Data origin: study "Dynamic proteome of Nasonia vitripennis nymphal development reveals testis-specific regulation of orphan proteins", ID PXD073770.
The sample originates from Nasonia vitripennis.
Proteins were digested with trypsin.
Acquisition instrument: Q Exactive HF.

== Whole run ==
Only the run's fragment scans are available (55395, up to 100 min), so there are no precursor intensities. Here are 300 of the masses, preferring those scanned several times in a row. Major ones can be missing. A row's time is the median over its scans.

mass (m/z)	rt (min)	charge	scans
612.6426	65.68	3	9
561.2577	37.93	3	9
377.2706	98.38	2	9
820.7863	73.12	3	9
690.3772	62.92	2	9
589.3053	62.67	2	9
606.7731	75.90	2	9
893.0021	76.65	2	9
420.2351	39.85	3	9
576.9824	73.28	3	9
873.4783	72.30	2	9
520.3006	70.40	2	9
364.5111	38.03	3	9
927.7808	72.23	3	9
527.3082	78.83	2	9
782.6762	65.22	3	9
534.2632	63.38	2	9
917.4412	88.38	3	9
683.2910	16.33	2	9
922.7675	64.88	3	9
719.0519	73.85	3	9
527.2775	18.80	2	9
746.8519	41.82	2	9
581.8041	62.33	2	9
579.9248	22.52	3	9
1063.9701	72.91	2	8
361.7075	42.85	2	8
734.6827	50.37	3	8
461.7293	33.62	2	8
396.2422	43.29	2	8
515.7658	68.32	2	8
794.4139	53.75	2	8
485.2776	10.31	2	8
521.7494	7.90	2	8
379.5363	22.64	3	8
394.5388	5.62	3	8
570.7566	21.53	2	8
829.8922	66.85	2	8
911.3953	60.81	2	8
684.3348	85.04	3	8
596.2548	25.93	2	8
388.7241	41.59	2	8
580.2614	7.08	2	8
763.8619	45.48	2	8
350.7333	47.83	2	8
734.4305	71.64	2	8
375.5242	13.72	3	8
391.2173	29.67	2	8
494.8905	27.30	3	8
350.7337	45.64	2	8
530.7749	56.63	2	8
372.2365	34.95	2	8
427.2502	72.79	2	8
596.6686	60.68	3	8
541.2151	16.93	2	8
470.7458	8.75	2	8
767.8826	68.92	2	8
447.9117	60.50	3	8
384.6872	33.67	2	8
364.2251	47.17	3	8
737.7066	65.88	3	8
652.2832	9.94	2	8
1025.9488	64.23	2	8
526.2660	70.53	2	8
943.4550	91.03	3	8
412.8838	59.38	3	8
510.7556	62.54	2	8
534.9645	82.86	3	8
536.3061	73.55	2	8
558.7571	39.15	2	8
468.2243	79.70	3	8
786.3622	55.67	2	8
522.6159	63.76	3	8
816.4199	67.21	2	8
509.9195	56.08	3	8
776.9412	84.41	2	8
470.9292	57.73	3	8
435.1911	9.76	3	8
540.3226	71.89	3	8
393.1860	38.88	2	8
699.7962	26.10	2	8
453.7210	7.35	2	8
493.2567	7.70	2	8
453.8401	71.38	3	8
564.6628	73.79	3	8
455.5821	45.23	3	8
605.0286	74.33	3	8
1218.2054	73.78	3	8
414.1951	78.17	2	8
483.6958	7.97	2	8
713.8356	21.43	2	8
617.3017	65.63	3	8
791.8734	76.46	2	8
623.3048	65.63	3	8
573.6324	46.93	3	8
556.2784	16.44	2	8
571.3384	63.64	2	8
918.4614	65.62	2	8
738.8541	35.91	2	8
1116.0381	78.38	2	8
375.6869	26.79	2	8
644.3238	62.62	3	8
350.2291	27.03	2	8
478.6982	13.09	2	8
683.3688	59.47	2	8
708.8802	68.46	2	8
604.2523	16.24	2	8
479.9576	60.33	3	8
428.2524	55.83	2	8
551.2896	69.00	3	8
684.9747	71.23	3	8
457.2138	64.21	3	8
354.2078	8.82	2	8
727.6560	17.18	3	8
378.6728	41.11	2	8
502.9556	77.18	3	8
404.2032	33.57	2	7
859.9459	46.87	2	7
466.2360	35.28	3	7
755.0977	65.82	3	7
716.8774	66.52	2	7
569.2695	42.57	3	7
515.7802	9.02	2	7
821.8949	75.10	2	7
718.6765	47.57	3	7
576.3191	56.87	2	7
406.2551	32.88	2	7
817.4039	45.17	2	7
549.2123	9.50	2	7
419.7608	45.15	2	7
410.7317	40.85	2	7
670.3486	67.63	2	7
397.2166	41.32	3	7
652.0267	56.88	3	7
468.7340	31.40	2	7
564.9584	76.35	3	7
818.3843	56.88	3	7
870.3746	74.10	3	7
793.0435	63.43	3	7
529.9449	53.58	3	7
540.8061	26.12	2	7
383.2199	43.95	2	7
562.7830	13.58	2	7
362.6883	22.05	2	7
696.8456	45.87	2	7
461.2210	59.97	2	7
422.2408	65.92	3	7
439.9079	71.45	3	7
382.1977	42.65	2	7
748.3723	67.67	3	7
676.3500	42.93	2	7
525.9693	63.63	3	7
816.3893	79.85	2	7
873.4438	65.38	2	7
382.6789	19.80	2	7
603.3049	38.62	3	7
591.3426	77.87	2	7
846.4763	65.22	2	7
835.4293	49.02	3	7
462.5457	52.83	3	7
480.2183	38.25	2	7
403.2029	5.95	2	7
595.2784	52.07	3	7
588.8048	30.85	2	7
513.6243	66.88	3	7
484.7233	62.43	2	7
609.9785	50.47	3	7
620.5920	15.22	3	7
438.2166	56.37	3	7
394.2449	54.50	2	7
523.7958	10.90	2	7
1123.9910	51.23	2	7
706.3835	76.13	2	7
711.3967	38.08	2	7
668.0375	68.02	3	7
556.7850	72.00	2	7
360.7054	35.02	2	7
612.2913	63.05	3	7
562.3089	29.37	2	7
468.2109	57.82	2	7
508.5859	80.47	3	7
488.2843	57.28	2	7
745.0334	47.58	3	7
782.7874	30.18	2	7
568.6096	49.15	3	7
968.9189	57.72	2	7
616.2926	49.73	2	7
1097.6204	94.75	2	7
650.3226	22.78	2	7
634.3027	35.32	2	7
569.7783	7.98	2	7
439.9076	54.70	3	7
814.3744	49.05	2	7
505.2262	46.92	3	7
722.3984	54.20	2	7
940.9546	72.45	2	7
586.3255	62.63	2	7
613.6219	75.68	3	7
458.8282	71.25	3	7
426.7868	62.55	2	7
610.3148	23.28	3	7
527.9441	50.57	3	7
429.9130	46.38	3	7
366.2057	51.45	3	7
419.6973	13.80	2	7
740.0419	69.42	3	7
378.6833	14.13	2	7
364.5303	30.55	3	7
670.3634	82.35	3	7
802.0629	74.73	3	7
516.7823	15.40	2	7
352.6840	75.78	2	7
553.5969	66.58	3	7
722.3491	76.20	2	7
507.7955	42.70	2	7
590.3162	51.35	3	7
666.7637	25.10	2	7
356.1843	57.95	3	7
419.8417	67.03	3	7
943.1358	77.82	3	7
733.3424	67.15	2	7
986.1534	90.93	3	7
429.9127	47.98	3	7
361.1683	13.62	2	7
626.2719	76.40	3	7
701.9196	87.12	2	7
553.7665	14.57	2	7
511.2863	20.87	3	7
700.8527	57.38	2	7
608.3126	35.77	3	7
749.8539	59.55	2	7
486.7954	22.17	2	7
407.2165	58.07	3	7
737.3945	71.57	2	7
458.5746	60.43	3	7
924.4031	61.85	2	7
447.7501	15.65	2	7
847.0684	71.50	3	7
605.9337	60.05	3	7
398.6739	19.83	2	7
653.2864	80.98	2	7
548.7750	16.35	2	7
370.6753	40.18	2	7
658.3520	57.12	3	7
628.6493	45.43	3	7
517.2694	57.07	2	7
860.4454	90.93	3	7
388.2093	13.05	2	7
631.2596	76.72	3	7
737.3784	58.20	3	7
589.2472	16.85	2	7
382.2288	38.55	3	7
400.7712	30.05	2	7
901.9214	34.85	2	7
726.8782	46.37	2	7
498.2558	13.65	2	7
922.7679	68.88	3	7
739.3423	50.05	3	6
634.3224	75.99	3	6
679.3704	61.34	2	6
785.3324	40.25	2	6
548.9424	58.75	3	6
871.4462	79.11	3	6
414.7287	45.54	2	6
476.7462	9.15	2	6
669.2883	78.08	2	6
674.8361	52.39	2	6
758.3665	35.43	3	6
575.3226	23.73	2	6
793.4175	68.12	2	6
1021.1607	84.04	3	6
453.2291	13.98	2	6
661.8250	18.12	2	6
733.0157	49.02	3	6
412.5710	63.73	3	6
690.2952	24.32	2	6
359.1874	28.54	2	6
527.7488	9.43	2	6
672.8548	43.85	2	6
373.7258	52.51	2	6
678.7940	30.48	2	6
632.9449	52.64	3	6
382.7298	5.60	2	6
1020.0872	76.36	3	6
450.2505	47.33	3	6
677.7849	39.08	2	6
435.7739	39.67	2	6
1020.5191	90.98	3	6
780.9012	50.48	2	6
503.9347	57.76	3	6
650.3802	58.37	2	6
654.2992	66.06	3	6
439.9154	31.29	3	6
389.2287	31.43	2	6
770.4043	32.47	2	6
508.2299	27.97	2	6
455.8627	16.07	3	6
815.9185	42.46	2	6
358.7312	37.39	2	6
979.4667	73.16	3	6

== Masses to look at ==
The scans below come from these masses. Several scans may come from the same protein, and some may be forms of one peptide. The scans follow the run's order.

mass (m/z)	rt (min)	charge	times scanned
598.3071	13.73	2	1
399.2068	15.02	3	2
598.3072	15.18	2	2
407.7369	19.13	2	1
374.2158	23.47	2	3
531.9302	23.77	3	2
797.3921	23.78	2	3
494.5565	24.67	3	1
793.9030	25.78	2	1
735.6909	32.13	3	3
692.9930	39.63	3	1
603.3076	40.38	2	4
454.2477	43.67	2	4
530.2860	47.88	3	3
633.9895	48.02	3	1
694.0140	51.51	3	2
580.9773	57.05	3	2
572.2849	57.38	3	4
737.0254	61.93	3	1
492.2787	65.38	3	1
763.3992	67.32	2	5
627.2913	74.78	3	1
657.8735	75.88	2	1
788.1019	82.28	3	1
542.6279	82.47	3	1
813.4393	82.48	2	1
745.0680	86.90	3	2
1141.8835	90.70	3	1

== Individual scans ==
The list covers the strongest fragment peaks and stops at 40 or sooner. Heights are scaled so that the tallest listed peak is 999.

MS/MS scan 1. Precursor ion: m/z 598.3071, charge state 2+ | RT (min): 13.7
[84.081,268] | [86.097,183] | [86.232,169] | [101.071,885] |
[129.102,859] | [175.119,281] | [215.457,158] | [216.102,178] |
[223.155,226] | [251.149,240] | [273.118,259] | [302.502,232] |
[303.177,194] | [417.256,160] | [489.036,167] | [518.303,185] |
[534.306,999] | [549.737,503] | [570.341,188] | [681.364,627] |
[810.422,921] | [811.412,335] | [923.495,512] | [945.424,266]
Best candidate: GSQIEYTGGRK
Assignment confidence: confident
Protein: Protein disulfide-isomerase (100121753, A0A7M7G6G1)
Peak annotations: 101.071 (imm. Q), 129.102 (y1-H2O), 681.364 (y6), 923.495 (y8), 84.081 (imm. K-NH3), 273.118 (b3), 518.303 (y5), 86.097 (imm. L/I), 417.256 (y4)

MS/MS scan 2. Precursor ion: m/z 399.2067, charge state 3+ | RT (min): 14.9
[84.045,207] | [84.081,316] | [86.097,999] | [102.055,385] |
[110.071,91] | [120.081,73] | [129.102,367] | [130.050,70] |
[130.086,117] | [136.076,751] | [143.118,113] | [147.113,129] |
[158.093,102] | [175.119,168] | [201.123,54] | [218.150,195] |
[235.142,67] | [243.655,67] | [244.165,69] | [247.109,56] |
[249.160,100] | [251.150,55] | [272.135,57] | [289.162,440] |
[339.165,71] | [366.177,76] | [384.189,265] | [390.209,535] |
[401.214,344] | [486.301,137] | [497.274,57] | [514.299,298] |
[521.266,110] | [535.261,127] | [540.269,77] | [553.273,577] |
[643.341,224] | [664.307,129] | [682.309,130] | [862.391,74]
Best candidate: KGSQIEYTGGR
Assignment confidence: confident
Protein: Protein disulfide-isomerase (100121753, A0A7M7G6G1)
Peak annotations: 86.097 (imm. L/I), 136.076 (imm. Y), 553.273 (y5), 390.209 (y4), 289.162 (y3), 102.055 (imm. E), 401.214 (b4), 84.081 (imm. K-NH3), 514.299 (b5), 384.189 (b4-NH3), 643.341 (b6), 84.045 (imm. E-H2O), 175.119 (y1), 486.301 (a5), 682.309 (y6), 664.307 (y6-H2O), 535.261 (y5-H2O), 158.093 (y1-NH3), 272.135 (y3-NH3), 497.274 (b5-NH3)

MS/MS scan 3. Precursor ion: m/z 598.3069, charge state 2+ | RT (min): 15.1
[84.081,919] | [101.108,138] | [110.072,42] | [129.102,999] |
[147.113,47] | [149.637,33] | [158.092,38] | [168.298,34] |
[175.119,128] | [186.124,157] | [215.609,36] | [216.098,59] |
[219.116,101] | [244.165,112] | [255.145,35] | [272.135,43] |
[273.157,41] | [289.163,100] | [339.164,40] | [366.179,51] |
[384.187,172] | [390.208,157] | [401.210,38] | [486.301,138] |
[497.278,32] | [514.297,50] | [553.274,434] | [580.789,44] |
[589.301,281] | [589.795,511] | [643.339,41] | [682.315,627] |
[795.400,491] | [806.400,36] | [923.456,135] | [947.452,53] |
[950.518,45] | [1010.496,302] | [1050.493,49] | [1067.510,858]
The same neutral mass as scan 2, in a different charge state and at about the same time. Recurring here: that scan's b4, b5, b6, y1, y3, y4, y5 and y6.
Best candidate: KGSQIEYTGGR
Assignment confidence: confident
Protein: Protein disulfide-isomerase (100121753, A0A7M7G6G1)
Peak annotations: 84.081 (imm. K-NH3), 1067.510 (y10), 682.315 (y6), 589.795 (prec-NH3++), 795.400 (y7), 553.274 (y5), 1010.496 (y9), 589.301 (prec-H2O++), 384.187 (b4-NH3), 186.124 (b2), 390.208 (y4), 486.301 (a5), 101.108 (a1), 923.456 (y8), 175.119 (y1), 289.163 (y3), 216.098 (int SQ), 947.452 (b9-NH3), 514.297 (b5), 1050.493 (y10-NH3), 272.135 (y3-NH3), 643.339 (b6), 273.157 (b3), 158.092 (y1-NH3), 401.210 (b4), 806.400 (b7), 255.145 (b3-H2O), 497.278 (b5-NH3)

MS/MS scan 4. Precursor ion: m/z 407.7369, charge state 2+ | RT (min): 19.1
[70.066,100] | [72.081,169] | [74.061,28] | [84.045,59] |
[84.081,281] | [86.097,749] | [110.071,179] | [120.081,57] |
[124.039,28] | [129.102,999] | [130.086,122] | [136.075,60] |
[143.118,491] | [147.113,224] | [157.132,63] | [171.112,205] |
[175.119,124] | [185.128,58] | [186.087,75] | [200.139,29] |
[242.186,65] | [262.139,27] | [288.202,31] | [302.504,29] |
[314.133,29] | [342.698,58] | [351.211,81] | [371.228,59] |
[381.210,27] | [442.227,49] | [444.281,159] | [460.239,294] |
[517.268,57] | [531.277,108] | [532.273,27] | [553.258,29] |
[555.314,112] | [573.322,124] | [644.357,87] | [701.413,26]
Best candidate: AVIAPTDK
Assignment confidence: confident
Protein: Prefoldin subunit 3 (100117571, A0A7M7LIS5)
Peak annotations: 129.102 (y1-H2O), 86.097 (imm. L/I), 143.118 (a2), 460.239 (y4), 84.081 (imm. K-NH3), 147.113 (y1), 171.112 (b2), 72.081 (imm. V), 130.086 (y1-NH3), 531.277 (y5), 70.066 (imm. P), 644.357 (y6), 157.132 (int IA-CO), 185.128 (int IA), 442.227 (y4-H2O), 314.133 (int PTD), 74.061 (imm. T), 262.139 (y2)
Likely interfering peptide: LKEPSLK (2+, m/z 407.75): 242.186 (b2), 371.228 (b3), 444.281 (y4), 555.314 (b5), 573.322 (y5), 701.413 (y6)

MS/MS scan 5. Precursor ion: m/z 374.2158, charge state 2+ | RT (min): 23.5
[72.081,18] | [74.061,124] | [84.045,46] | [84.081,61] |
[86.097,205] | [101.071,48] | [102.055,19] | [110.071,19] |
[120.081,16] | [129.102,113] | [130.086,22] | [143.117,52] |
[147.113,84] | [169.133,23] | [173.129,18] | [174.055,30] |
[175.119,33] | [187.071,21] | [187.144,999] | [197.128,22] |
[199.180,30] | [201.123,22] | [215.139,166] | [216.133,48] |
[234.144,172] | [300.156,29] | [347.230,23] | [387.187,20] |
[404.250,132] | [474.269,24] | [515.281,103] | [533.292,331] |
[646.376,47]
Best candidate: TLEGLSK
Assignment confidence: confident
Protein: Protein disulfide-isomerase (100121753, A0A7M7G6G1)
Peak annotations: 187.144 (a2), 533.292 (y5), 86.097 (imm. L/I), 234.144 (y2), 215.139 (b2), 404.250 (y4), 74.061 (a1), 129.102 (y1-H2O), 515.281 (y5-H2O), 147.113 (y1), 84.081 (imm. K-NH3), 216.133 (y2-H2O), 646.376 (y6), 84.045 (imm. E-H2O), 300.156 (int LEG), 347.230 (y3), 130.086 (y1-NH3), 201.123 (int LS), 197.128 (b2-H2O), 187.071 (int EG), 387.187 (int EGLS), 102.055 (imm. E), 173.129 (int LS-CO)

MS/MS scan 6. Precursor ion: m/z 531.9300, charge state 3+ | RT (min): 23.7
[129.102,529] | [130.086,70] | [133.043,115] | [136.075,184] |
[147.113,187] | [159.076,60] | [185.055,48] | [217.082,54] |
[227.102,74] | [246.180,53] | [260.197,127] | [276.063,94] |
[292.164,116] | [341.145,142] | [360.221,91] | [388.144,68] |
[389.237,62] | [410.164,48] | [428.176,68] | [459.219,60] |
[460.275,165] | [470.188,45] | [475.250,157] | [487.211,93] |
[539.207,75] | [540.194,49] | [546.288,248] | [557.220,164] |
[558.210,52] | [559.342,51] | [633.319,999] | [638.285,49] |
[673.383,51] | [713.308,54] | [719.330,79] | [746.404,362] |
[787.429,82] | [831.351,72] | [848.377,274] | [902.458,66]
Best candidate: YKPENSEISADNVK
Assignment confidence: confident
Protein: Protein disulfide-isomerase (100121753, A0A7M7G6G1)
Peak annotations: 633.319 (y6), 129.102 (y1-H2O), 746.404 (y7), 848.377 (b7), 546.288 (y5), 147.113 (y1), 136.075 (imm. Y), 557.220 (int PENSE), 475.250 (y4), 341.145 (int PEN), 292.164 (b2), 360.221 (y3), 719.330 (b6), 227.102 (int PE), 831.351 (b7-NH3), 130.086 (y1-NH3), 388.144 (int SADN), 428.176 (int PENS), 159.076 (int SA), 217.082 (int SE), 246.180 (y2)

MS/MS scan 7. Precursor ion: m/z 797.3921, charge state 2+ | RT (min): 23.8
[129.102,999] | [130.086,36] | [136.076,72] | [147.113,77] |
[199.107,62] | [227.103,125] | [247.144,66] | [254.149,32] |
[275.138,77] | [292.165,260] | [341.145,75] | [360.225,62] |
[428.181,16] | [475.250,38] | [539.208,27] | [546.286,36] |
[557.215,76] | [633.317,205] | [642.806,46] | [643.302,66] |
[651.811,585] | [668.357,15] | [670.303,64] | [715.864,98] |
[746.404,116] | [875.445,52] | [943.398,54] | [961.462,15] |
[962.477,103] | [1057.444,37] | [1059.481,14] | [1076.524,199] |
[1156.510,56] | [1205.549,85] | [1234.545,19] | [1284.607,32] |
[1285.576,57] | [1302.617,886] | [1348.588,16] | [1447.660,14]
The same neutral mass as scan 6, at another charge and at about the same time. Shared peaks include scan 6's b2, y1, y3, y4, y5, y6 and y7.
Best candidate: YKPENSEISADNVK
Assignment confidence: confident
Protein: Protein disulfide-isomerase (100121753, A0A7M7G6G1)
Peak annotations: 129.102 (y1-H2O), 1302.617 (y12), 651.811 (y12++), 292.165 (b2), 633.317 (y6), 1076.524 (y10), 227.103 (int PE), 746.404 (y7), 962.477 (y9), 715.864 (y13++), 1205.549 (y11), 147.113 (y1), 275.138 (b2-NH3), 341.145 (int PEN), 136.076 (imm. Y), 643.302 (y12-NH3++), 670.303 (int PENSEI), 199.107 (int PE-CO), 360.225 (y3), 1285.576 (y12-NH3), 875.445 (y8), 642.806 (y12-H2O++), 475.250 (y4), 130.086 (y1-NH3), 546.286 (y5), 1284.607 (y12-H2O), 1234.545 (b11), 1348.588 (b12), 961.462 (b8), 1059.481 (y10-NH3), 1447.660 (b13)

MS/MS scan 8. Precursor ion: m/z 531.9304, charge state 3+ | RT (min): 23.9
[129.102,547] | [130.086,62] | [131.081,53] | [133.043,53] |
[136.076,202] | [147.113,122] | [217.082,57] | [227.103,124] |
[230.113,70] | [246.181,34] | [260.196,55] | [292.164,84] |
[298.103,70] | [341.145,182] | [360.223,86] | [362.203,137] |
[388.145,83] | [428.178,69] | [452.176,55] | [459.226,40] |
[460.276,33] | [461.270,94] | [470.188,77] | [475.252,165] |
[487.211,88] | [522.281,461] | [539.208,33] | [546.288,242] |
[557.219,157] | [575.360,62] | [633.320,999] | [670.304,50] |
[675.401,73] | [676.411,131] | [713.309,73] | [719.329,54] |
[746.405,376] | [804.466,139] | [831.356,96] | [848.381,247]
Same neutral mass as scan 7, at another charge and at about the same time. Recurring here: that scan's b2, y1, y3, y4, y5, y6 and y7.
Best candidate: YKPENSEISADNVK
Assignment confidence: confident
Protein: Protein disulfide-isomerase (100121753, A0A7M7G6G1)
Peak annotations: 633.320 (y6), 129.102 (y1-H2O), 746.405 (y7), 848.381 (b7), 546.288 (y5), 136.076 (imm. Y), 341.145 (int PEN), 475.252 (y4), 557.219 (int PENSE), 227.103 (int PE), 147.113 (y1), 831.356 (b7-NH3), 360.223 (y3), 292.164 (b2), 388.145 (int SADN), 428.178 (int PENS), 130.086 (y1-NH3), 217.082 (int SE), 719.329 (b6), 670.304 (int PENSEI), 246.181 (y2)
Likely interfering peptide: QEGATLVTGGK (2+, m/z 530.79): 362.203 (y4), 461.270 (y5), 487.211 (b5), 675.401 (y7)

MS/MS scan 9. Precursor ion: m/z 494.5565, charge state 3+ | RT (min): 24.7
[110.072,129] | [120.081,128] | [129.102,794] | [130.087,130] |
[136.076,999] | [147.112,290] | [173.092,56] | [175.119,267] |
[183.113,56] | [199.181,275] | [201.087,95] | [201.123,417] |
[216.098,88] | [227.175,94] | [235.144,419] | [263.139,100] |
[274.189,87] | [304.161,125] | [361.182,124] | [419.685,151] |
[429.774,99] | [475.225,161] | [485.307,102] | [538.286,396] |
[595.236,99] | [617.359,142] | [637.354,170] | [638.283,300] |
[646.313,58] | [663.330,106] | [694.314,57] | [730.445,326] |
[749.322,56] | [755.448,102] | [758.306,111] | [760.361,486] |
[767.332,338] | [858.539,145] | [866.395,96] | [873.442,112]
Best candidate: AETNEAVEYNGER
Assignment confidence: confident
Protein: Protein disulfide-isomerase (100121753, A0A7M7G6G1)
Peak annotations: 136.076 (imm. Y), 767.332 (y6), 638.283 (y5), 175.119 (y1), 475.225 (y4), 304.161 (y2), 361.182 (y3), 866.395 (y7), 201.087 (b2), 173.092 (a2), 749.322 (y6-H2O)

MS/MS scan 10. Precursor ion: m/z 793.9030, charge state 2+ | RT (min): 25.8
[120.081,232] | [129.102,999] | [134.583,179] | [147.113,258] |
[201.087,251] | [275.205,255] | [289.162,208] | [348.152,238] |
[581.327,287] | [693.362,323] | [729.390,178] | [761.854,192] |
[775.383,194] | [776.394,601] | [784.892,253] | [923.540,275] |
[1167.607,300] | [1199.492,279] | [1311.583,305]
Best candidate: AEFADEHNVANLKK selected as M+1
Assignment confidence: fairly confident
Protein: Protein disulfide-isomerase (100121753, A0A7M7G6G1)
Peak annotations: 129.102 (y1-H2O), 693.362 (y12++), 1311.583 (b12), 1167.607 (y10), 923.540 (y8), 147.113 (y1), 275.205 (y2), 784.892 (prec-NH3++), 201.087 (b2), 348.152 (b3), 120.081 (imm. F)

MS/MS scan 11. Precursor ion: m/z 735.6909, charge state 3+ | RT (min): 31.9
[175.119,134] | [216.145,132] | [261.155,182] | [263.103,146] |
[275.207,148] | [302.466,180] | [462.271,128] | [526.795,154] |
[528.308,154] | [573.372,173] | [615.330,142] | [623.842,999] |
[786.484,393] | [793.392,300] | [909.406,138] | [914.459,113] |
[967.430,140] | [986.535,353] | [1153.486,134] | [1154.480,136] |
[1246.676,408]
Best candidate: FDDNKAEFADEHNVANLKK
Assignment confidence: confident
Protein: Protein disulfide-isomerase (100121753, A0A7M7G6G1)
Peak annotations: 786.484 (y7), 793.392 (y14++), 573.372 (y5), 526.795 (y9++), 275.207 (y2), 263.103 (b2), 967.430 (b8), 909.406 (b16++), 1154.480 (b10 isotope), 1153.486 (b10), 462.271 (y8++), 914.459 (y16++)

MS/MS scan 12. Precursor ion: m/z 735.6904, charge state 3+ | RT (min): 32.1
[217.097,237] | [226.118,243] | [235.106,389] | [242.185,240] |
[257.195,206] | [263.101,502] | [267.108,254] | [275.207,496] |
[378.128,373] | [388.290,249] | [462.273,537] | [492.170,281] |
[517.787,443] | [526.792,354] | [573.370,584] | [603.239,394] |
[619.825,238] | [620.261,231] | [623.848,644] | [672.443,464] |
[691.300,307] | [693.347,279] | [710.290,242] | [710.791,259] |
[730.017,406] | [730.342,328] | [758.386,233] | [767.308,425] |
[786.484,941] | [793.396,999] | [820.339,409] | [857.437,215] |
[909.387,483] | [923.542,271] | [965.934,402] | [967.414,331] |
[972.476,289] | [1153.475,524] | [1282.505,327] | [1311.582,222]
The same precursor as scan 11 and at about the same time. The peaks in common include scan 11's b10, b16++, y2, y5, y7, y8++, y9++ and y14++.
Best candidate: FDDNKAEFADEHNVANLKK
Assignment confidence: confident
Protein: Protein disulfide-isomerase (100121753, A0A7M7G6G1)
Peak annotations: 793.396 (y14++), 786.484 (y7), 573.370 (y5), 462.273 (y8++), 1153.475 (b10), 263.101 (b2), 275.207 (y2), 909.387 (b16++), 672.443 (y6), 517.787 (y9-H2O++), 767.308 (b13++), 820.339 (b7), 730.017 (prec-NH3+++), 965.934 (b17++), 603.239 (b5-NH3), 235.106 (a2), 378.128 (b3), 526.792 (y9++), 967.414 (b8), 1282.505 (b11), 691.300 (b6), 492.170 (b4), 923.542 (y8), 710.791 (b12++ isotope), 267.108 (int EH), 388.290 (y3), 710.290 (b12++), 242.185 (int LK), 619.825 (y11++), 620.261 (b5), 857.437 (y15++), 257.195 (y2-H2O)

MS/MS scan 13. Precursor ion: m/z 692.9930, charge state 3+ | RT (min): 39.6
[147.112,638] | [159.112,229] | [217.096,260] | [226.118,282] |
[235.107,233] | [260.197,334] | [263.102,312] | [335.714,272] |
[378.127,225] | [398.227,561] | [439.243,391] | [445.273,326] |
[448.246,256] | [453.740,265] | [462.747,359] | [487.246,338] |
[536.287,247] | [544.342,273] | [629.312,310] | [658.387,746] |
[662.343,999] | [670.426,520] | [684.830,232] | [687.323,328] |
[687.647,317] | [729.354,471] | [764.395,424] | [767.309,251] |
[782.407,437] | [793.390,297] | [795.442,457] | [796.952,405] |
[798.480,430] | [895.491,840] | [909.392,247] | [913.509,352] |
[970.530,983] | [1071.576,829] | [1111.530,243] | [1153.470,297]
Relative to scan 12, this peptide measures about 128.09 Da lighter. The peaks in common include that scan's b2, b3, b10, b13++ and b16++. Shifted by that mass: that scan's y2 to 147.112 (y1 here), y3 to 260.197 (y2 here), y5 to 445.273 (y4 here), y6 to 544.342 (y5 here), y7 to 658.387 (y6 here).
Best candidate: FDDNKAEFADEHNVANLK
Assignment confidence: confident
Protein: Protein disulfide-isomerase (100121753, A0A7M7G6G1)
Peak annotations: 658.387 (y6), 147.112 (y1), 398.227 (y7++), 729.354 (y13++), 795.442 (y7), 462.747 (y8++), 260.197 (y2), 687.323 (prec-NH3+++), 445.273 (y4), 263.102 (b2), 629.312 (y11++), 793.390 (y14++), 1153.470 (b10), 544.342 (y5), 453.740 (y8-H2O++), 767.309 (b13++), 909.392 (b16++), 235.107 (a2), 684.830 (y12-H2O++), 378.127 (b3)

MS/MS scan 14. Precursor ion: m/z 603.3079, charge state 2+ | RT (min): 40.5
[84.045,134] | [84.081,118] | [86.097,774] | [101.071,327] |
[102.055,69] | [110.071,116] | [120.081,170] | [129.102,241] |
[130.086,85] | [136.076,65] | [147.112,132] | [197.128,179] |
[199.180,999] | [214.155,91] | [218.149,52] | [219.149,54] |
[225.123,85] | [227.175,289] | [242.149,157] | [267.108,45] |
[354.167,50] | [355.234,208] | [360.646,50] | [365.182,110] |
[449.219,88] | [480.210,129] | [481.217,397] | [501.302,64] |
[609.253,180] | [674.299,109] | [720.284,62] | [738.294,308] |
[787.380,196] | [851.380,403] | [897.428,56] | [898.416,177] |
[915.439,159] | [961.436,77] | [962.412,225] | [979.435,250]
Best candidate: LIQLEEDM(ox)AK
Assignment confidence: confident
Protein: Protein disulfide-isomerase (100121753, A0A7M7G6G1)
Peak annotations: 199.180 (a2), 86.097 (imm. L/I), 851.380 (y7), 481.217 (y8-H2O++), 101.071 (imm. Q), 738.294 (y6), 227.175 (b2), 979.435 (y8), 129.102 (y1-H2O), 962.412 (y8-NH3), 355.234 (b3), 787.380 (y7-CH4SO), 609.253 (y5), 915.439 (y8-CH4SO), 242.149 (int IQ), 84.045 (imm. E-H2O), 147.112 (y1), 480.210 (y4), 84.081 (imm. K-NH3), 365.182 (y3), 674.299 (y6-CH4SO), 214.155 (int IQ-CO), 130.086 (y1-NH3), 102.055 (imm. E), 720.284 (y6-H2O), 218.149 (y2), 360.646 (y6-H2O++)

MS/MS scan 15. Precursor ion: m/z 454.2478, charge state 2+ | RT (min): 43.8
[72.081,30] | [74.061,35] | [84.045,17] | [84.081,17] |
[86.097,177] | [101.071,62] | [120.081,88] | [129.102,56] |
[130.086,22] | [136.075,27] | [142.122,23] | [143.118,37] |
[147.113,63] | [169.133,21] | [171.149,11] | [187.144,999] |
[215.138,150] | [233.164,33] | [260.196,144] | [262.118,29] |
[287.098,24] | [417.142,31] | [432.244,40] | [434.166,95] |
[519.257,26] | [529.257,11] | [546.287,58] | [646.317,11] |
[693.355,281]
Best candidate: TIFNGDIK
Assignment confidence: confident
Protein: Protein disulfide-isomerase (100121753, A0A7M7G6G1)
Peak annotations: 187.144 (a2), 693.355 (y6), 86.097 (imm. L/I), 215.138 (b2), 260.196 (y2), 434.166 (int FNGD), 120.081 (imm. F), 147.113 (y1), 546.287 (y5), 129.102 (y1-H2O), 432.244 (y4), 74.061 (a1), 262.118 (int FN), 287.098 (int NGD), 130.086 (y1-NH3), 84.081 (imm. K-NH3), 529.257 (y5-NH3)

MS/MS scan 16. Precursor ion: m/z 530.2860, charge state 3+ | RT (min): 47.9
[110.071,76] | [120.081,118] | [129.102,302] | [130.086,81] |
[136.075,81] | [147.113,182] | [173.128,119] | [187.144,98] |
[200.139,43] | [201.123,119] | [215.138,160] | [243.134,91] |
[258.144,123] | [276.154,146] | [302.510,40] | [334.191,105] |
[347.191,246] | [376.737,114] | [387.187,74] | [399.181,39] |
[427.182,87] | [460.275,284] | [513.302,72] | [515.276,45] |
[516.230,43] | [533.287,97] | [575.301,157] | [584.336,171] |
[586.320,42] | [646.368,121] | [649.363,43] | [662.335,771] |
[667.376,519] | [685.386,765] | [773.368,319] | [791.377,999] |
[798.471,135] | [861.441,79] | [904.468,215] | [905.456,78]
Best candidate: LGKVDATIESDLAEK
Assignment confidence: confident
Protein: Protein disulfide-isomerase (100121753, A0A7M7G6G1)
Peak annotations: 791.377 (y7), 662.335 (y6), 685.386 (b7), 667.376 (b7-H2O), 773.368 (y7-H2O), 129.102 (y1-H2O), 460.275 (y4), 347.191 (y3), 904.468 (y8), 147.113 (y1), 584.336 (b6), 215.138 (int TI), 575.301 (y5), 276.154 (y2), 798.471 (b8), 258.144 (y2-H2O), 334.191 (b7-H2O++), 187.144 (int TI-CO), 243.134 (int IE), 130.086 (y1-NH3), 387.187 (y7-H2O++), 513.302 (b5)

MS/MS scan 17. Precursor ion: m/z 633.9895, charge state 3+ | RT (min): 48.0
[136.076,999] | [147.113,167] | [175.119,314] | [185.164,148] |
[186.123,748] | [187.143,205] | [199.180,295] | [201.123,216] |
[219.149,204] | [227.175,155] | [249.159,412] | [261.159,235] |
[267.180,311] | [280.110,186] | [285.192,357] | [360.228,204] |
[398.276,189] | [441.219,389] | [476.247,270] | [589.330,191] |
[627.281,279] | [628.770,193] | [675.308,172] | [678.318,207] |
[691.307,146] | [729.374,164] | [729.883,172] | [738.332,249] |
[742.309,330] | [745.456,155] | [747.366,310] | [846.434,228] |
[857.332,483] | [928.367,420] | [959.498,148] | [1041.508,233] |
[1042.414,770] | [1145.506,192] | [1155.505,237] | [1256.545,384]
Best candidate: GKVLFVTINADDADHER
Assignment confidence: confident
Protein: Protein disulfide-isomerase (100121753, A0A7M7G6G1)
Peak annotations: 1042.414 (y9), 186.123 (b2), 857.332 (y7), 928.367 (y8), 441.219 (y3), 1256.545 (y11), 285.192 (b3), 742.309 (y6), 175.119 (y1), 267.180 (b3-H2O), 627.281 (y5), 1155.505 (y10), 261.159 (int LF), 201.123 (int VT), 678.318 (y12++), 360.228 (int VLF), 628.770 (y11++), 398.276 (b4), 745.456 (b7)

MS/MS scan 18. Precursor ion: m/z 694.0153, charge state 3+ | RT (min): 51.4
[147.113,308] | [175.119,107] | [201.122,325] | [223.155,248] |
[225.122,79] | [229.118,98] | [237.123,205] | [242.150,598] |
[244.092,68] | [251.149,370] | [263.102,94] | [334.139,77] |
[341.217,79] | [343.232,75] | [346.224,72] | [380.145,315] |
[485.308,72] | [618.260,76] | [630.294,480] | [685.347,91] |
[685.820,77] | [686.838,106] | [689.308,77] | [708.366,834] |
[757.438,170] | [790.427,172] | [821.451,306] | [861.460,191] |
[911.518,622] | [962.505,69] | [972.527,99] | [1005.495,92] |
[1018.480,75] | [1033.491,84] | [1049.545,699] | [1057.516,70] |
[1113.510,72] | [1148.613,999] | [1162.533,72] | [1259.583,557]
Best candidate: HLLTQDLPEDW(diox)DKNPVK
Assignment confidence: doubtful
Protein: Protein disulfide-isomerase (100121753, A0A7M7G6G1), if the peptide is right
Peak annotations: 708.366 (b6), 1259.583 (y10), 630.294 (y10++), 251.149 (b2), 147.113 (y1), 821.451 (b7), 223.155 (a2), 686.838 (y11++), 1033.491 (y8), 343.232 (y3), 346.224 (b3-H2O), 1162.533 (y9)

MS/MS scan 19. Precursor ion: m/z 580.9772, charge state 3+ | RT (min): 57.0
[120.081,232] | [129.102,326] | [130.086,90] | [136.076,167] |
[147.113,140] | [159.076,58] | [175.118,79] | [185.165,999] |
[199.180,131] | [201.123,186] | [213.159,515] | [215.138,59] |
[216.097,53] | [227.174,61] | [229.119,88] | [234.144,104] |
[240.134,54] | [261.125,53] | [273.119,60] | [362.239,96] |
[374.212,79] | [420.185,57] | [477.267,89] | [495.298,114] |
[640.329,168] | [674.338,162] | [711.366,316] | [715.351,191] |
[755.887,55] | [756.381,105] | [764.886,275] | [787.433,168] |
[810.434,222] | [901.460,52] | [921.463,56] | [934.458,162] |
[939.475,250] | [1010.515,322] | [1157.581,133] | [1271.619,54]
Best candidate: VLVGTNFAEVAYDKSK
Assignment confidence: confident
Protein: Protein disulfide-isomerase (100121753, A0A7M7G6G1)
Peak annotations: 185.165 (a2), 213.159 (b2), 129.102 (y1-H2O), 1010.515 (y9), 711.366 (y6), 764.886 (y14++), 939.475 (y8), 120.081 (imm. F), 810.434 (y7), 715.351 (y13++), 201.123 (int EV-CO), 640.329 (y5), 136.076 (imm. Y), 147.113 (y1), 1157.581 (y10), 234.144 (y2), 362.239 (y3), 130.086 (y1-NH3), 477.267 (y4), 229.119 (int EV), 273.119 (int GTN), 159.076 (int GT), 420.185 (int GTNF), 921.463 (y8-H2O), 1271.619 (y11), 216.097 (int TN)

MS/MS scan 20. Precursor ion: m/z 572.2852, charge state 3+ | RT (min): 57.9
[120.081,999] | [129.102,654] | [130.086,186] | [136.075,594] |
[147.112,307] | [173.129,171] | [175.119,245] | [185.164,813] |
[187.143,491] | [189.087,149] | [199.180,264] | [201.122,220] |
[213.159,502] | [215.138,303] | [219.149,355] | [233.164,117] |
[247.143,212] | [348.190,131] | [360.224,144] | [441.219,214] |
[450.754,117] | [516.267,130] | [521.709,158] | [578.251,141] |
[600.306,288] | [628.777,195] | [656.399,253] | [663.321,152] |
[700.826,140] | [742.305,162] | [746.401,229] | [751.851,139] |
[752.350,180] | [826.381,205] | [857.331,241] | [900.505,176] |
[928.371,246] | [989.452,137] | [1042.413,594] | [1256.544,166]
Relative to scan 17, this peptide measures about 185.11 Da lighter. Recurring here: scan 17's y1, y3, y6, y7, y8, y9, y11 and y11++. Moved by the same mass: scan 17's b4 to 213.159 (b2 here).
Best candidate: VLFVTINADDADHER
Assignment confidence: confident
Protein: Protein disulfide-isomerase (100121753, A0A7M7G6G1)
Peak annotations: 120.081 (imm. F), 185.164 (a2), 1042.413 (y9), 213.159 (b2), 187.143 (int TI-CO), 219.149 (int FV-CO), 215.138 (int TI), 928.371 (y8), 175.119 (y1), 857.331 (y7), 201.122 (int VT), 441.219 (y3), 247.143 (int FV), 628.777 (y11++), 752.350 (y13++ isotope), 173.129 (int VT-CO), 1256.544 (y11), 742.305 (y6), 521.709 (y9++), 360.224 (b3), 578.251 (y10++), 751.851 (y13++), 348.190 (int FVT)

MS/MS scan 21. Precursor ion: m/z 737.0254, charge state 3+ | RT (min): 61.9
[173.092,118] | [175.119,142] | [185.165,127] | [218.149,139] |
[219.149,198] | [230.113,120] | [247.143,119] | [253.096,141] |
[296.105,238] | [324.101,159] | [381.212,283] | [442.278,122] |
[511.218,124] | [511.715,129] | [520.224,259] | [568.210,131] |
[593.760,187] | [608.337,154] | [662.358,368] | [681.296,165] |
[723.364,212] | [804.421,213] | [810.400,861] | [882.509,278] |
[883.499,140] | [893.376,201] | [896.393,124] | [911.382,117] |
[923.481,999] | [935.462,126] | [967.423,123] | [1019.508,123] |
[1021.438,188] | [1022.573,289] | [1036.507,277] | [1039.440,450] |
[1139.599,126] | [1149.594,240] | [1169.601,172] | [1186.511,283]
Best candidate: NNSHDLETQFVLSDQVYAK selected as M+1
Assignment confidence: confident
Protein: Prefoldin subunit 3 (100117571, A0A7M7LIS5)
Peak annotations: 923.481 (y8), 810.400 (y7), 1039.440 (b9), 381.212 (y3), 1186.511 (b10), 520.224 (b9++), 723.364 (y6), 893.376 (b8-H2O), 219.149 (int FV-CO), 1021.438 (b9-H2O), 593.760 (b10++), 681.296 (b6), 608.337 (y5), 218.149 (y2), 568.210 (b5), 511.715 (b9-NH3++), 511.218 (b9-H2O++), 230.113 (int TQ), 247.143 (int FV), 911.382 (b8)

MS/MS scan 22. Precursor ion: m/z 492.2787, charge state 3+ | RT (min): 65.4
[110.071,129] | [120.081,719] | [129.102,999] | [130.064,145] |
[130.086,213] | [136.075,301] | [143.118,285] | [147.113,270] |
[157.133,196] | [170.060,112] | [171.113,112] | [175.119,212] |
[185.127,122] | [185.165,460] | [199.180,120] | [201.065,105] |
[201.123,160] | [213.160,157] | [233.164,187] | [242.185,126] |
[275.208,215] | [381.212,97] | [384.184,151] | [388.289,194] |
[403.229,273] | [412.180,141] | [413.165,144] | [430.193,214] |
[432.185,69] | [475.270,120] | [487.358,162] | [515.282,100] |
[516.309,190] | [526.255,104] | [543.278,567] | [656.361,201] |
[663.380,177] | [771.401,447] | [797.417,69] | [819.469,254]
Best candidate: KADDIINW(diox)VLKK
Assignment confidence: fairly confident
Protein: Protein disulfide-isomerase (100121753, A0A7M7G6G1)
Peak annotations: 129.102 (y1-H2O), 543.278 (b5), 147.113 (y1), 819.469 (y6), 275.208 (y2), 430.193 (b4), 130.086 (y1-NH3), 656.361 (b6), 388.289 (y3), 487.358 (y4), 413.165 (b4-NH3), 412.180 (b4-H2O), 526.255 (b5-NH3), 515.282 (a5), 432.185 (int NW(diox)V)

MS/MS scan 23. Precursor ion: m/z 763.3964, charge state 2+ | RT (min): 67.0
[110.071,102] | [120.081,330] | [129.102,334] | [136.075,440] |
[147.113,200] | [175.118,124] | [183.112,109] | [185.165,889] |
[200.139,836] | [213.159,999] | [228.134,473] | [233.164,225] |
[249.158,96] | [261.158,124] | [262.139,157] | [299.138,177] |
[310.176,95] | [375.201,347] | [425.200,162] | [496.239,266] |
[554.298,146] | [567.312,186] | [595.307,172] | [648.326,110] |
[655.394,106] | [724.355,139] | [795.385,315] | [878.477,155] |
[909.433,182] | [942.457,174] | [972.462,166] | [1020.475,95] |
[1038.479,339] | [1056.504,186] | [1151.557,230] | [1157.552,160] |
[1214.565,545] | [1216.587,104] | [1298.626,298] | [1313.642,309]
Relative to scan 19, the neutral mass is about 215.13 Da lighter. Shared peaks include that scan's b2 and y1. Moved by the same mass: scan 19's y4 to 262.139 (y2 here), y5 to 425.200 (y3 here), y6 to 496.239 (y4 here), y7 to 595.307 (y5 here), y8 to 724.355 (y6 here).
Best candidate: VLVGTNFAEVAYDK
Assignment confidence: confident
Protein: Protein disulfide-isomerase (100121753, A0A7M7G6G1)
Peak annotations: 213.159 (b2), 185.165 (a2), 1214.565 (y11), 136.075 (imm. Y), 1038.479 (y9-H2O), 129.102 (y1-H2O), 120.081 (imm. F), 795.385 (y7), 1313.642 (y12), 496.239 (y4), 147.113 (y1), 567.312 (b6-NH3), 1056.504 (y9), 942.457 (y8), 595.307 (y5), 425.200 (y3), 1157.552 (y10), 262.139 (y2), 724.355 (y6)

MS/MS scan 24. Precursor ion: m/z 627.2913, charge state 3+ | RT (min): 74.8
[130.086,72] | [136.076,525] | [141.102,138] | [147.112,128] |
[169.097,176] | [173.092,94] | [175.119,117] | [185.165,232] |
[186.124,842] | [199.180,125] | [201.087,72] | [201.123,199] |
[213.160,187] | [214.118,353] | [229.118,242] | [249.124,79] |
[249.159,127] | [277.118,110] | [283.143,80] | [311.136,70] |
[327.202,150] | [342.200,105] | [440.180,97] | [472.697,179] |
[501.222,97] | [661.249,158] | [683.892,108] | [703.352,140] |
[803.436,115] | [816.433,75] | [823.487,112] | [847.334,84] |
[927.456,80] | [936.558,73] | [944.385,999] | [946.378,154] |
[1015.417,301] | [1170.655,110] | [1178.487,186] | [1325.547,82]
Best candidate: NVLVEFYAPWC(cam)GHC(cam)K
Assignment confidence: confident
Protein: Protein disulfide-isomerase (100121753, A0A7M7G6G1)
Peak annotations: 944.385 (y7), 186.124 (a2), 136.076 (imm. Y), 214.118 (b2), 1015.417 (y8), 229.118 (int VE), 185.165 (int VL-CO), 201.123 (int VE-CO), 213.160 (int VL), 1178.487 (y9), 472.697 (y7++), 169.097 (int AP), 661.249 (y5), 327.202 (b3), 141.102 (int AP-CO), 147.112 (y1), 277.118 (int EF), 342.200 (int LVE), 501.222 (y4), 440.180 (int EFY), 847.334 (y6), 1325.547 (y10), 283.143 (int FY-CO), 249.124 (int EF-CO), 130.086 (y1-NH3), 311.136 (int FY)

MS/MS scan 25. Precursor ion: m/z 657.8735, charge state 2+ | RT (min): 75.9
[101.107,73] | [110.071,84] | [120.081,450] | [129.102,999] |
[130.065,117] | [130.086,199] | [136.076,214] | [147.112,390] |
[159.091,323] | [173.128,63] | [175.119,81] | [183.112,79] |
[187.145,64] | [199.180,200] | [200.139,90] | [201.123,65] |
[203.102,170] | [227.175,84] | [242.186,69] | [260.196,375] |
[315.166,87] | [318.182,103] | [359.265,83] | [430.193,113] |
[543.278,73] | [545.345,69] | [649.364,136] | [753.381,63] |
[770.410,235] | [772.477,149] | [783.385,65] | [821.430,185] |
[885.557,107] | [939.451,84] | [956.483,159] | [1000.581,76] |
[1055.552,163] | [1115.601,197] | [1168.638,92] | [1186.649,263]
Compared with scan 22, the neutral mass is about 160.08 Da lighter. The peaks in common include that scan's b4, b5 and y1.
Best candidate: KADDIINWVLK
Assignment confidence: confident
Protein: Protein disulfide-isomerase (100121753, A0A7M7G6G1)
Peak annotations: 129.102 (y1-H2O), 147.112 (y1), 260.196 (y2), 159.091 (imm. W), 1186.649 (y10), 770.410 (b7), 199.180 (int II-CO), 130.086 (y1-NH3), 1115.601 (y9), 1055.552 (b9), 956.483 (b8), 772.477 (y6), 649.364 (prec-NH3++), 430.193 (b4), 885.557 (y7), 1168.638 (b10), 200.139 (b2), 315.166 (b3), 939.451 (b8-NH3), 227.175 (int II), 359.265 (y3), 183.112 (b2-NH3), 1000.581 (y8), 543.278 (b5), 101.107 (a1), 545.345 (y4), 242.186 (y2-H2O), 753.381 (b7-NH3)

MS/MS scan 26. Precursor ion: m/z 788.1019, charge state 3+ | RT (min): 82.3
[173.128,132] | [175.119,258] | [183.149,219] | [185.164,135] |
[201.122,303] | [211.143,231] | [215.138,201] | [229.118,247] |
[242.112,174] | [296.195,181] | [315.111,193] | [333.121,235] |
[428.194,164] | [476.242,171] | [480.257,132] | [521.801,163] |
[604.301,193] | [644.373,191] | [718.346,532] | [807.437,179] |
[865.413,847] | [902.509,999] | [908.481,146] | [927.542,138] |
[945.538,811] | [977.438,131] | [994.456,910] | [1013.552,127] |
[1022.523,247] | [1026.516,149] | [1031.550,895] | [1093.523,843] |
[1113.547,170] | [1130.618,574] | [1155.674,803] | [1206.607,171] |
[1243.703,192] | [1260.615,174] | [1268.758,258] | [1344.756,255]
Best candidate: KFIQVESLPLIVEFNQETAR selected as M+1
Assignment confidence: confident
Protein: Protein disulfide-isomerase (100121753, A0A7M7G6G1)
Peak annotations: 994.456 (y8), 865.413 (y7), 1093.523 (y9), 945.538 (b8), 1155.674 (b10), 718.346 (y6), 201.122 (int SL), 175.119 (y1), 1268.758 (b11), 229.118 (int VE), 211.143 (int LP), 183.149 (int LP-CO), 604.301 (y5), 1206.607 (y10), 476.242 (y4), 521.801 (b9++), 173.128 (int SL-CO), 977.438 (y8-NH3)

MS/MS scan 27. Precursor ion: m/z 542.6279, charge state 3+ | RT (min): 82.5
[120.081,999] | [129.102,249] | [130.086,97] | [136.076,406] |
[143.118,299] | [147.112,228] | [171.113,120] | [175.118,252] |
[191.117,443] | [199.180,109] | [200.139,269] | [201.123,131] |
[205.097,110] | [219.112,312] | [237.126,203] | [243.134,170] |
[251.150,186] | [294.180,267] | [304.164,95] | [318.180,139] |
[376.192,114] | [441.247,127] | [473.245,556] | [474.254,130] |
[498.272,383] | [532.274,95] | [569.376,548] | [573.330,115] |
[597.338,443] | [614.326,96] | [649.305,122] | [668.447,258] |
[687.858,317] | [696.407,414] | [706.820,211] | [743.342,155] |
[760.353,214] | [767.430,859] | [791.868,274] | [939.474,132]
Best candidate: AFIEANNVAVVGFFK
Assignment confidence: confident
Protein: Protein disulfide-isomerase (100121753, A0A7M7G6G1)
Peak annotations: 120.081 (imm. F), 597.338 (y5), 191.117 (a2), 696.407 (y6), 498.272 (y4), 219.112 (b2), 294.180 (y2), 129.102 (y1-H2O), 147.112 (y1), 760.353 (b7), 441.247 (y3), 130.086 (y1-NH3), 304.164 (int VGF), 532.274 (b5)

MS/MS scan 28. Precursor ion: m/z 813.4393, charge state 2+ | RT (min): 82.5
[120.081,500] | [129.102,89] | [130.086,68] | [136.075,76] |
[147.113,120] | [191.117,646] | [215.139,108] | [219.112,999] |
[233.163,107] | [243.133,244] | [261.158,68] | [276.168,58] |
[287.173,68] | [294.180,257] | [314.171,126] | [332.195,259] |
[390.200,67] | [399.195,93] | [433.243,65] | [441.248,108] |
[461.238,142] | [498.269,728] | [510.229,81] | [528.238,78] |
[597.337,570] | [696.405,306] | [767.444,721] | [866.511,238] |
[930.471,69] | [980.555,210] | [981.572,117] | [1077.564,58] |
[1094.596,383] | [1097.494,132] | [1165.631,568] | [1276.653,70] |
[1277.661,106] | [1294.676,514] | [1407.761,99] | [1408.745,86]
Same neutral mass as scan 27, at another charge and at about the same time. Recurring here: scan 27's b2, y1, y2, y3, y4, y5 and y6.
Best candidate: AFIEANNVAVVGFFK
Assignment confidence: confident
Protein: Protein disulfide-isomerase (100121753, A0A7M7G6G1)
Peak annotations: 219.112 (b2), 498.269 (y4), 767.444 (y7), 191.117 (a2), 597.337 (y5), 1165.631 (y11), 1294.676 (y12), 120.081 (imm. F), 1094.596 (y10), 696.405 (y6), 332.195 (b3), 294.180 (y2), 243.133 (int IE), 866.511 (y8), 980.555 (y9), 461.238 (b4), 314.171 (int IEA), 147.113 (y1), 215.139 (int IE-CO), 441.248 (y3), 233.163 (int FI-CO), 1407.761 (y13), 399.195 (int ANNV), 129.102 (y1-H2O), 930.471 (b9), 130.086 (y1-NH3), 261.158 (int FI), 390.200 (int FIE), 433.243 (a4), 1077.564 (y10-NH3), 276.168 (y2-H2O)

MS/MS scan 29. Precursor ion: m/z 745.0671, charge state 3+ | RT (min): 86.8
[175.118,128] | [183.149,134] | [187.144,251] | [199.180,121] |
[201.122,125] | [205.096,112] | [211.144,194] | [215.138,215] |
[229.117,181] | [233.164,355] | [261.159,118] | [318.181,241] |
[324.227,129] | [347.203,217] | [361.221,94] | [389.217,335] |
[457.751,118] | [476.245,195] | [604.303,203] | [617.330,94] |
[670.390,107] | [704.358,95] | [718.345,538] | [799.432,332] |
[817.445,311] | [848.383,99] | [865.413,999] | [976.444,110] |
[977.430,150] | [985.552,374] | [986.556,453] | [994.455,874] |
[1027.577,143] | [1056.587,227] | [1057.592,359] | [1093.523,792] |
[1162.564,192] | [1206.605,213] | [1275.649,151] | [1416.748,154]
Best candidate: FIQVESLPLIVEFNQETAR
Assignment confidence: confident
Protein: Protein disulfide-isomerase (100121753, A0A7M7G6G1)
Peak annotations: 865.413 (y7), 994.455 (y8), 1093.523 (y9), 718.345 (y6), 233.164 (a2), 389.217 (b3), 799.432 (b7-H2O), 817.445 (b7), 347.203 (y3), 1206.605 (y10), 604.303 (y5), 476.245 (y4), 211.144 (int LP), 229.117 (int VE), 1416.748 (y12), 977.430 (y8-NH3), 1027.577 (b9), 183.149 (int LP-CO), 324.227 (int LPL), 175.118 (y1), 201.122 (int SL), 261.159 (b2), 976.444 (y8-H2O), 848.383 (y7-NH3), 704.358 (b6), 361.221 (a3), 617.330 (b5)

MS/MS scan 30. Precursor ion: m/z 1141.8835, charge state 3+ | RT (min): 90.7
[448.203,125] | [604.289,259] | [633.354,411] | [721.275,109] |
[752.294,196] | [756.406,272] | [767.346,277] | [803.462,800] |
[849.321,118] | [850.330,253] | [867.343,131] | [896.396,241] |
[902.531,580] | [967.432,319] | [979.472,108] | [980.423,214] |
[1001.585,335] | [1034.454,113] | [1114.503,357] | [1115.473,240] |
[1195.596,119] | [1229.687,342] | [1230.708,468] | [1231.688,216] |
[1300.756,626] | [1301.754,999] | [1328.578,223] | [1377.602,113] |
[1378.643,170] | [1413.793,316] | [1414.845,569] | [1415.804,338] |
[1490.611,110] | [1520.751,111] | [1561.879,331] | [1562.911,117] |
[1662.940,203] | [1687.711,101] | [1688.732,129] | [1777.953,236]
Best candidate: VFLEVANSIDDTVFAISSNADVFAEYGVEDGK selected as M+2
Assignment confidence: leaning
Competing matches: VFLEVANSIDDTVFAISSN(deam)ADVFAEYGVEDGK selected as M+1 - doubtful; VFLEVAN(deam)SIDDTVFAISSNADVFAEYGVEDGK selected as M+1 - doubtful
Deamidation and a 13C precursor both add about 1 Da.
Protein: Protein disulfide-isomerase (100121753, A0A7M7G6G1)
Peak annotations (first sequence): 1114.503 (y10), 967.432 (y9), 767.346 (y7), 756.406 (b7-NH3), 604.289 (y6), 896.396 (y8), 1328.578 (y12), 448.203 (y4), 1687.711 (y16)

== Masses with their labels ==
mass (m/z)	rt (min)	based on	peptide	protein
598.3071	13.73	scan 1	GSQIEYTGGRK	Protein disulfide-isomerase (A0A7M7G6G1)
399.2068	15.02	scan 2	KGSQIEYTGGR	Protein disulfide-isomerase (A0A7M7G6G1)
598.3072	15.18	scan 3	KGSQIEYTGGR	Protein disulfide-isomerase (A0A7M7G6G1)
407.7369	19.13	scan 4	AVIAPTDK	Prefoldin subunit 3 (A0A7M7LIS5)
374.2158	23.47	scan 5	TLEGLSK	Protein disulfide-isomerase (A0A7M7G6G1)
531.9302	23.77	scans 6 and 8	YKPENSEISADNVK	Protein disulfide-isomerase (A0A7M7G6G1)
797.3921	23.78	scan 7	YKPENSEISADNVK	Protein disulfide-isomerase (A0A7M7G6G1)
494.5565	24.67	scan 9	AETNEAVEYNGER	Protein disulfide-isomerase (A0A7M7G6G1)
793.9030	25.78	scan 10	AEFADEHNVANLKK selected as M+1	Protein disulfide-isomerase (A0A7M7G6G1)
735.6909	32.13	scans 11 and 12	FDDNKAEFADEHNVANLKK	Protein disulfide-isomerase (A0A7M7G6G1)
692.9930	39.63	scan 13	FDDNKAEFADEHNVANLK	Protein disulfide-isomerase (A0A7M7G6G1)
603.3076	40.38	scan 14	LIQLEEDM(ox)AK	Protein disulfide-isomerase (A0A7M7G6G1)
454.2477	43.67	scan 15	TIFNGDIK	Protein disulfide-isomerase (A0A7M7G6G1)
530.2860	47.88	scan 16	LGKVDATIESDLAEK	Protein disulfide-isomerase (A0A7M7G6G1)
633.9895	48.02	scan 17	GKVLFVTINADDADHER	Protein disulfide-isomerase (A0A7M7G6G1)
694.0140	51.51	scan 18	HLLTQDLPEDW(diox)DKNPVK (only a guess)	Protein disulfide-isomerase (A0A7M7G6G1), if the peptide is right
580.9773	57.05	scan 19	VLVGTNFAEVAYDKSK	Protein disulfide-isomerase (A0A7M7G6G1)
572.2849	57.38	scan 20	VLFVTINADDADHER	Protein disulfide-isomerase (A0A7M7G6G1)
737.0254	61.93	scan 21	NNSHDLETQFVLSDQVYAK selected as M+1	Prefoldin subunit 3 (A0A7M7LIS5)
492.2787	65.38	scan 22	KADDIINW(diox)VLKK	Protein disulfide-isomerase (A0A7M7G6G1)
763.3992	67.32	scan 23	VLVGTNFAEVAYDK	Protein disulfide-isomerase (A0A7M7G6G1)
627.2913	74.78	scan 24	NVLVEFYAPWC(cam)GHC(cam)K	Protein disulfide-isomerase (A0A7M7G6G1)
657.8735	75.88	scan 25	KADDIINWVLK	Protein disulfide-isomerase (A0A7M7G6G1)
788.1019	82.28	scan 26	KFIQVESLPLIVEFNQETAR selected as M+1	Protein disulfide-isomerase (A0A7M7G6G1)
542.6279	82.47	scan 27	AFIEANNVAVVGFFK	Protein disulfide-isomerase (A0A7M7G6G1)
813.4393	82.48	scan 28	AFIEANNVAVVGFFK	Protein disulfide-isomerase (A0A7M7G6G1)
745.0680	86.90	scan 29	FIQVESLPLIVEFNQETAR	Protein disulfide-isomerase (A0A7M7G6G1)
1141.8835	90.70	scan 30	VFLEVANSIDDTVFAISSNADVFAEYGVEDGK selected as M+2 (uncertain)	Protein disulfide-isomerase (A0A7M7G6G1)

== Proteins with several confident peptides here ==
- Scans 1, 2, 3, 5, 6, 7, 8, 9, 10, 11, 12, 13, 14, 15, 16, 17, 19, 20, 22, 23, 24, 25, 26, 27, 28, 29 and 30: 22 peptides of Protein disulfide-isomerase (100121753, A0A7M7G6G1). These scans cover residues 81-95, 109-131, 147-161, 170-201, 208-253, 283-299, 316-339, 370-400 and 447-466 of its 496 residues. Scan 18 may belong here too.
- Scans 4 and 21: 2 peptides of Prefoldin subunit 3 (100117571, A0A7M7LIS5). These scans cover residues 95-121 of its 192 residues.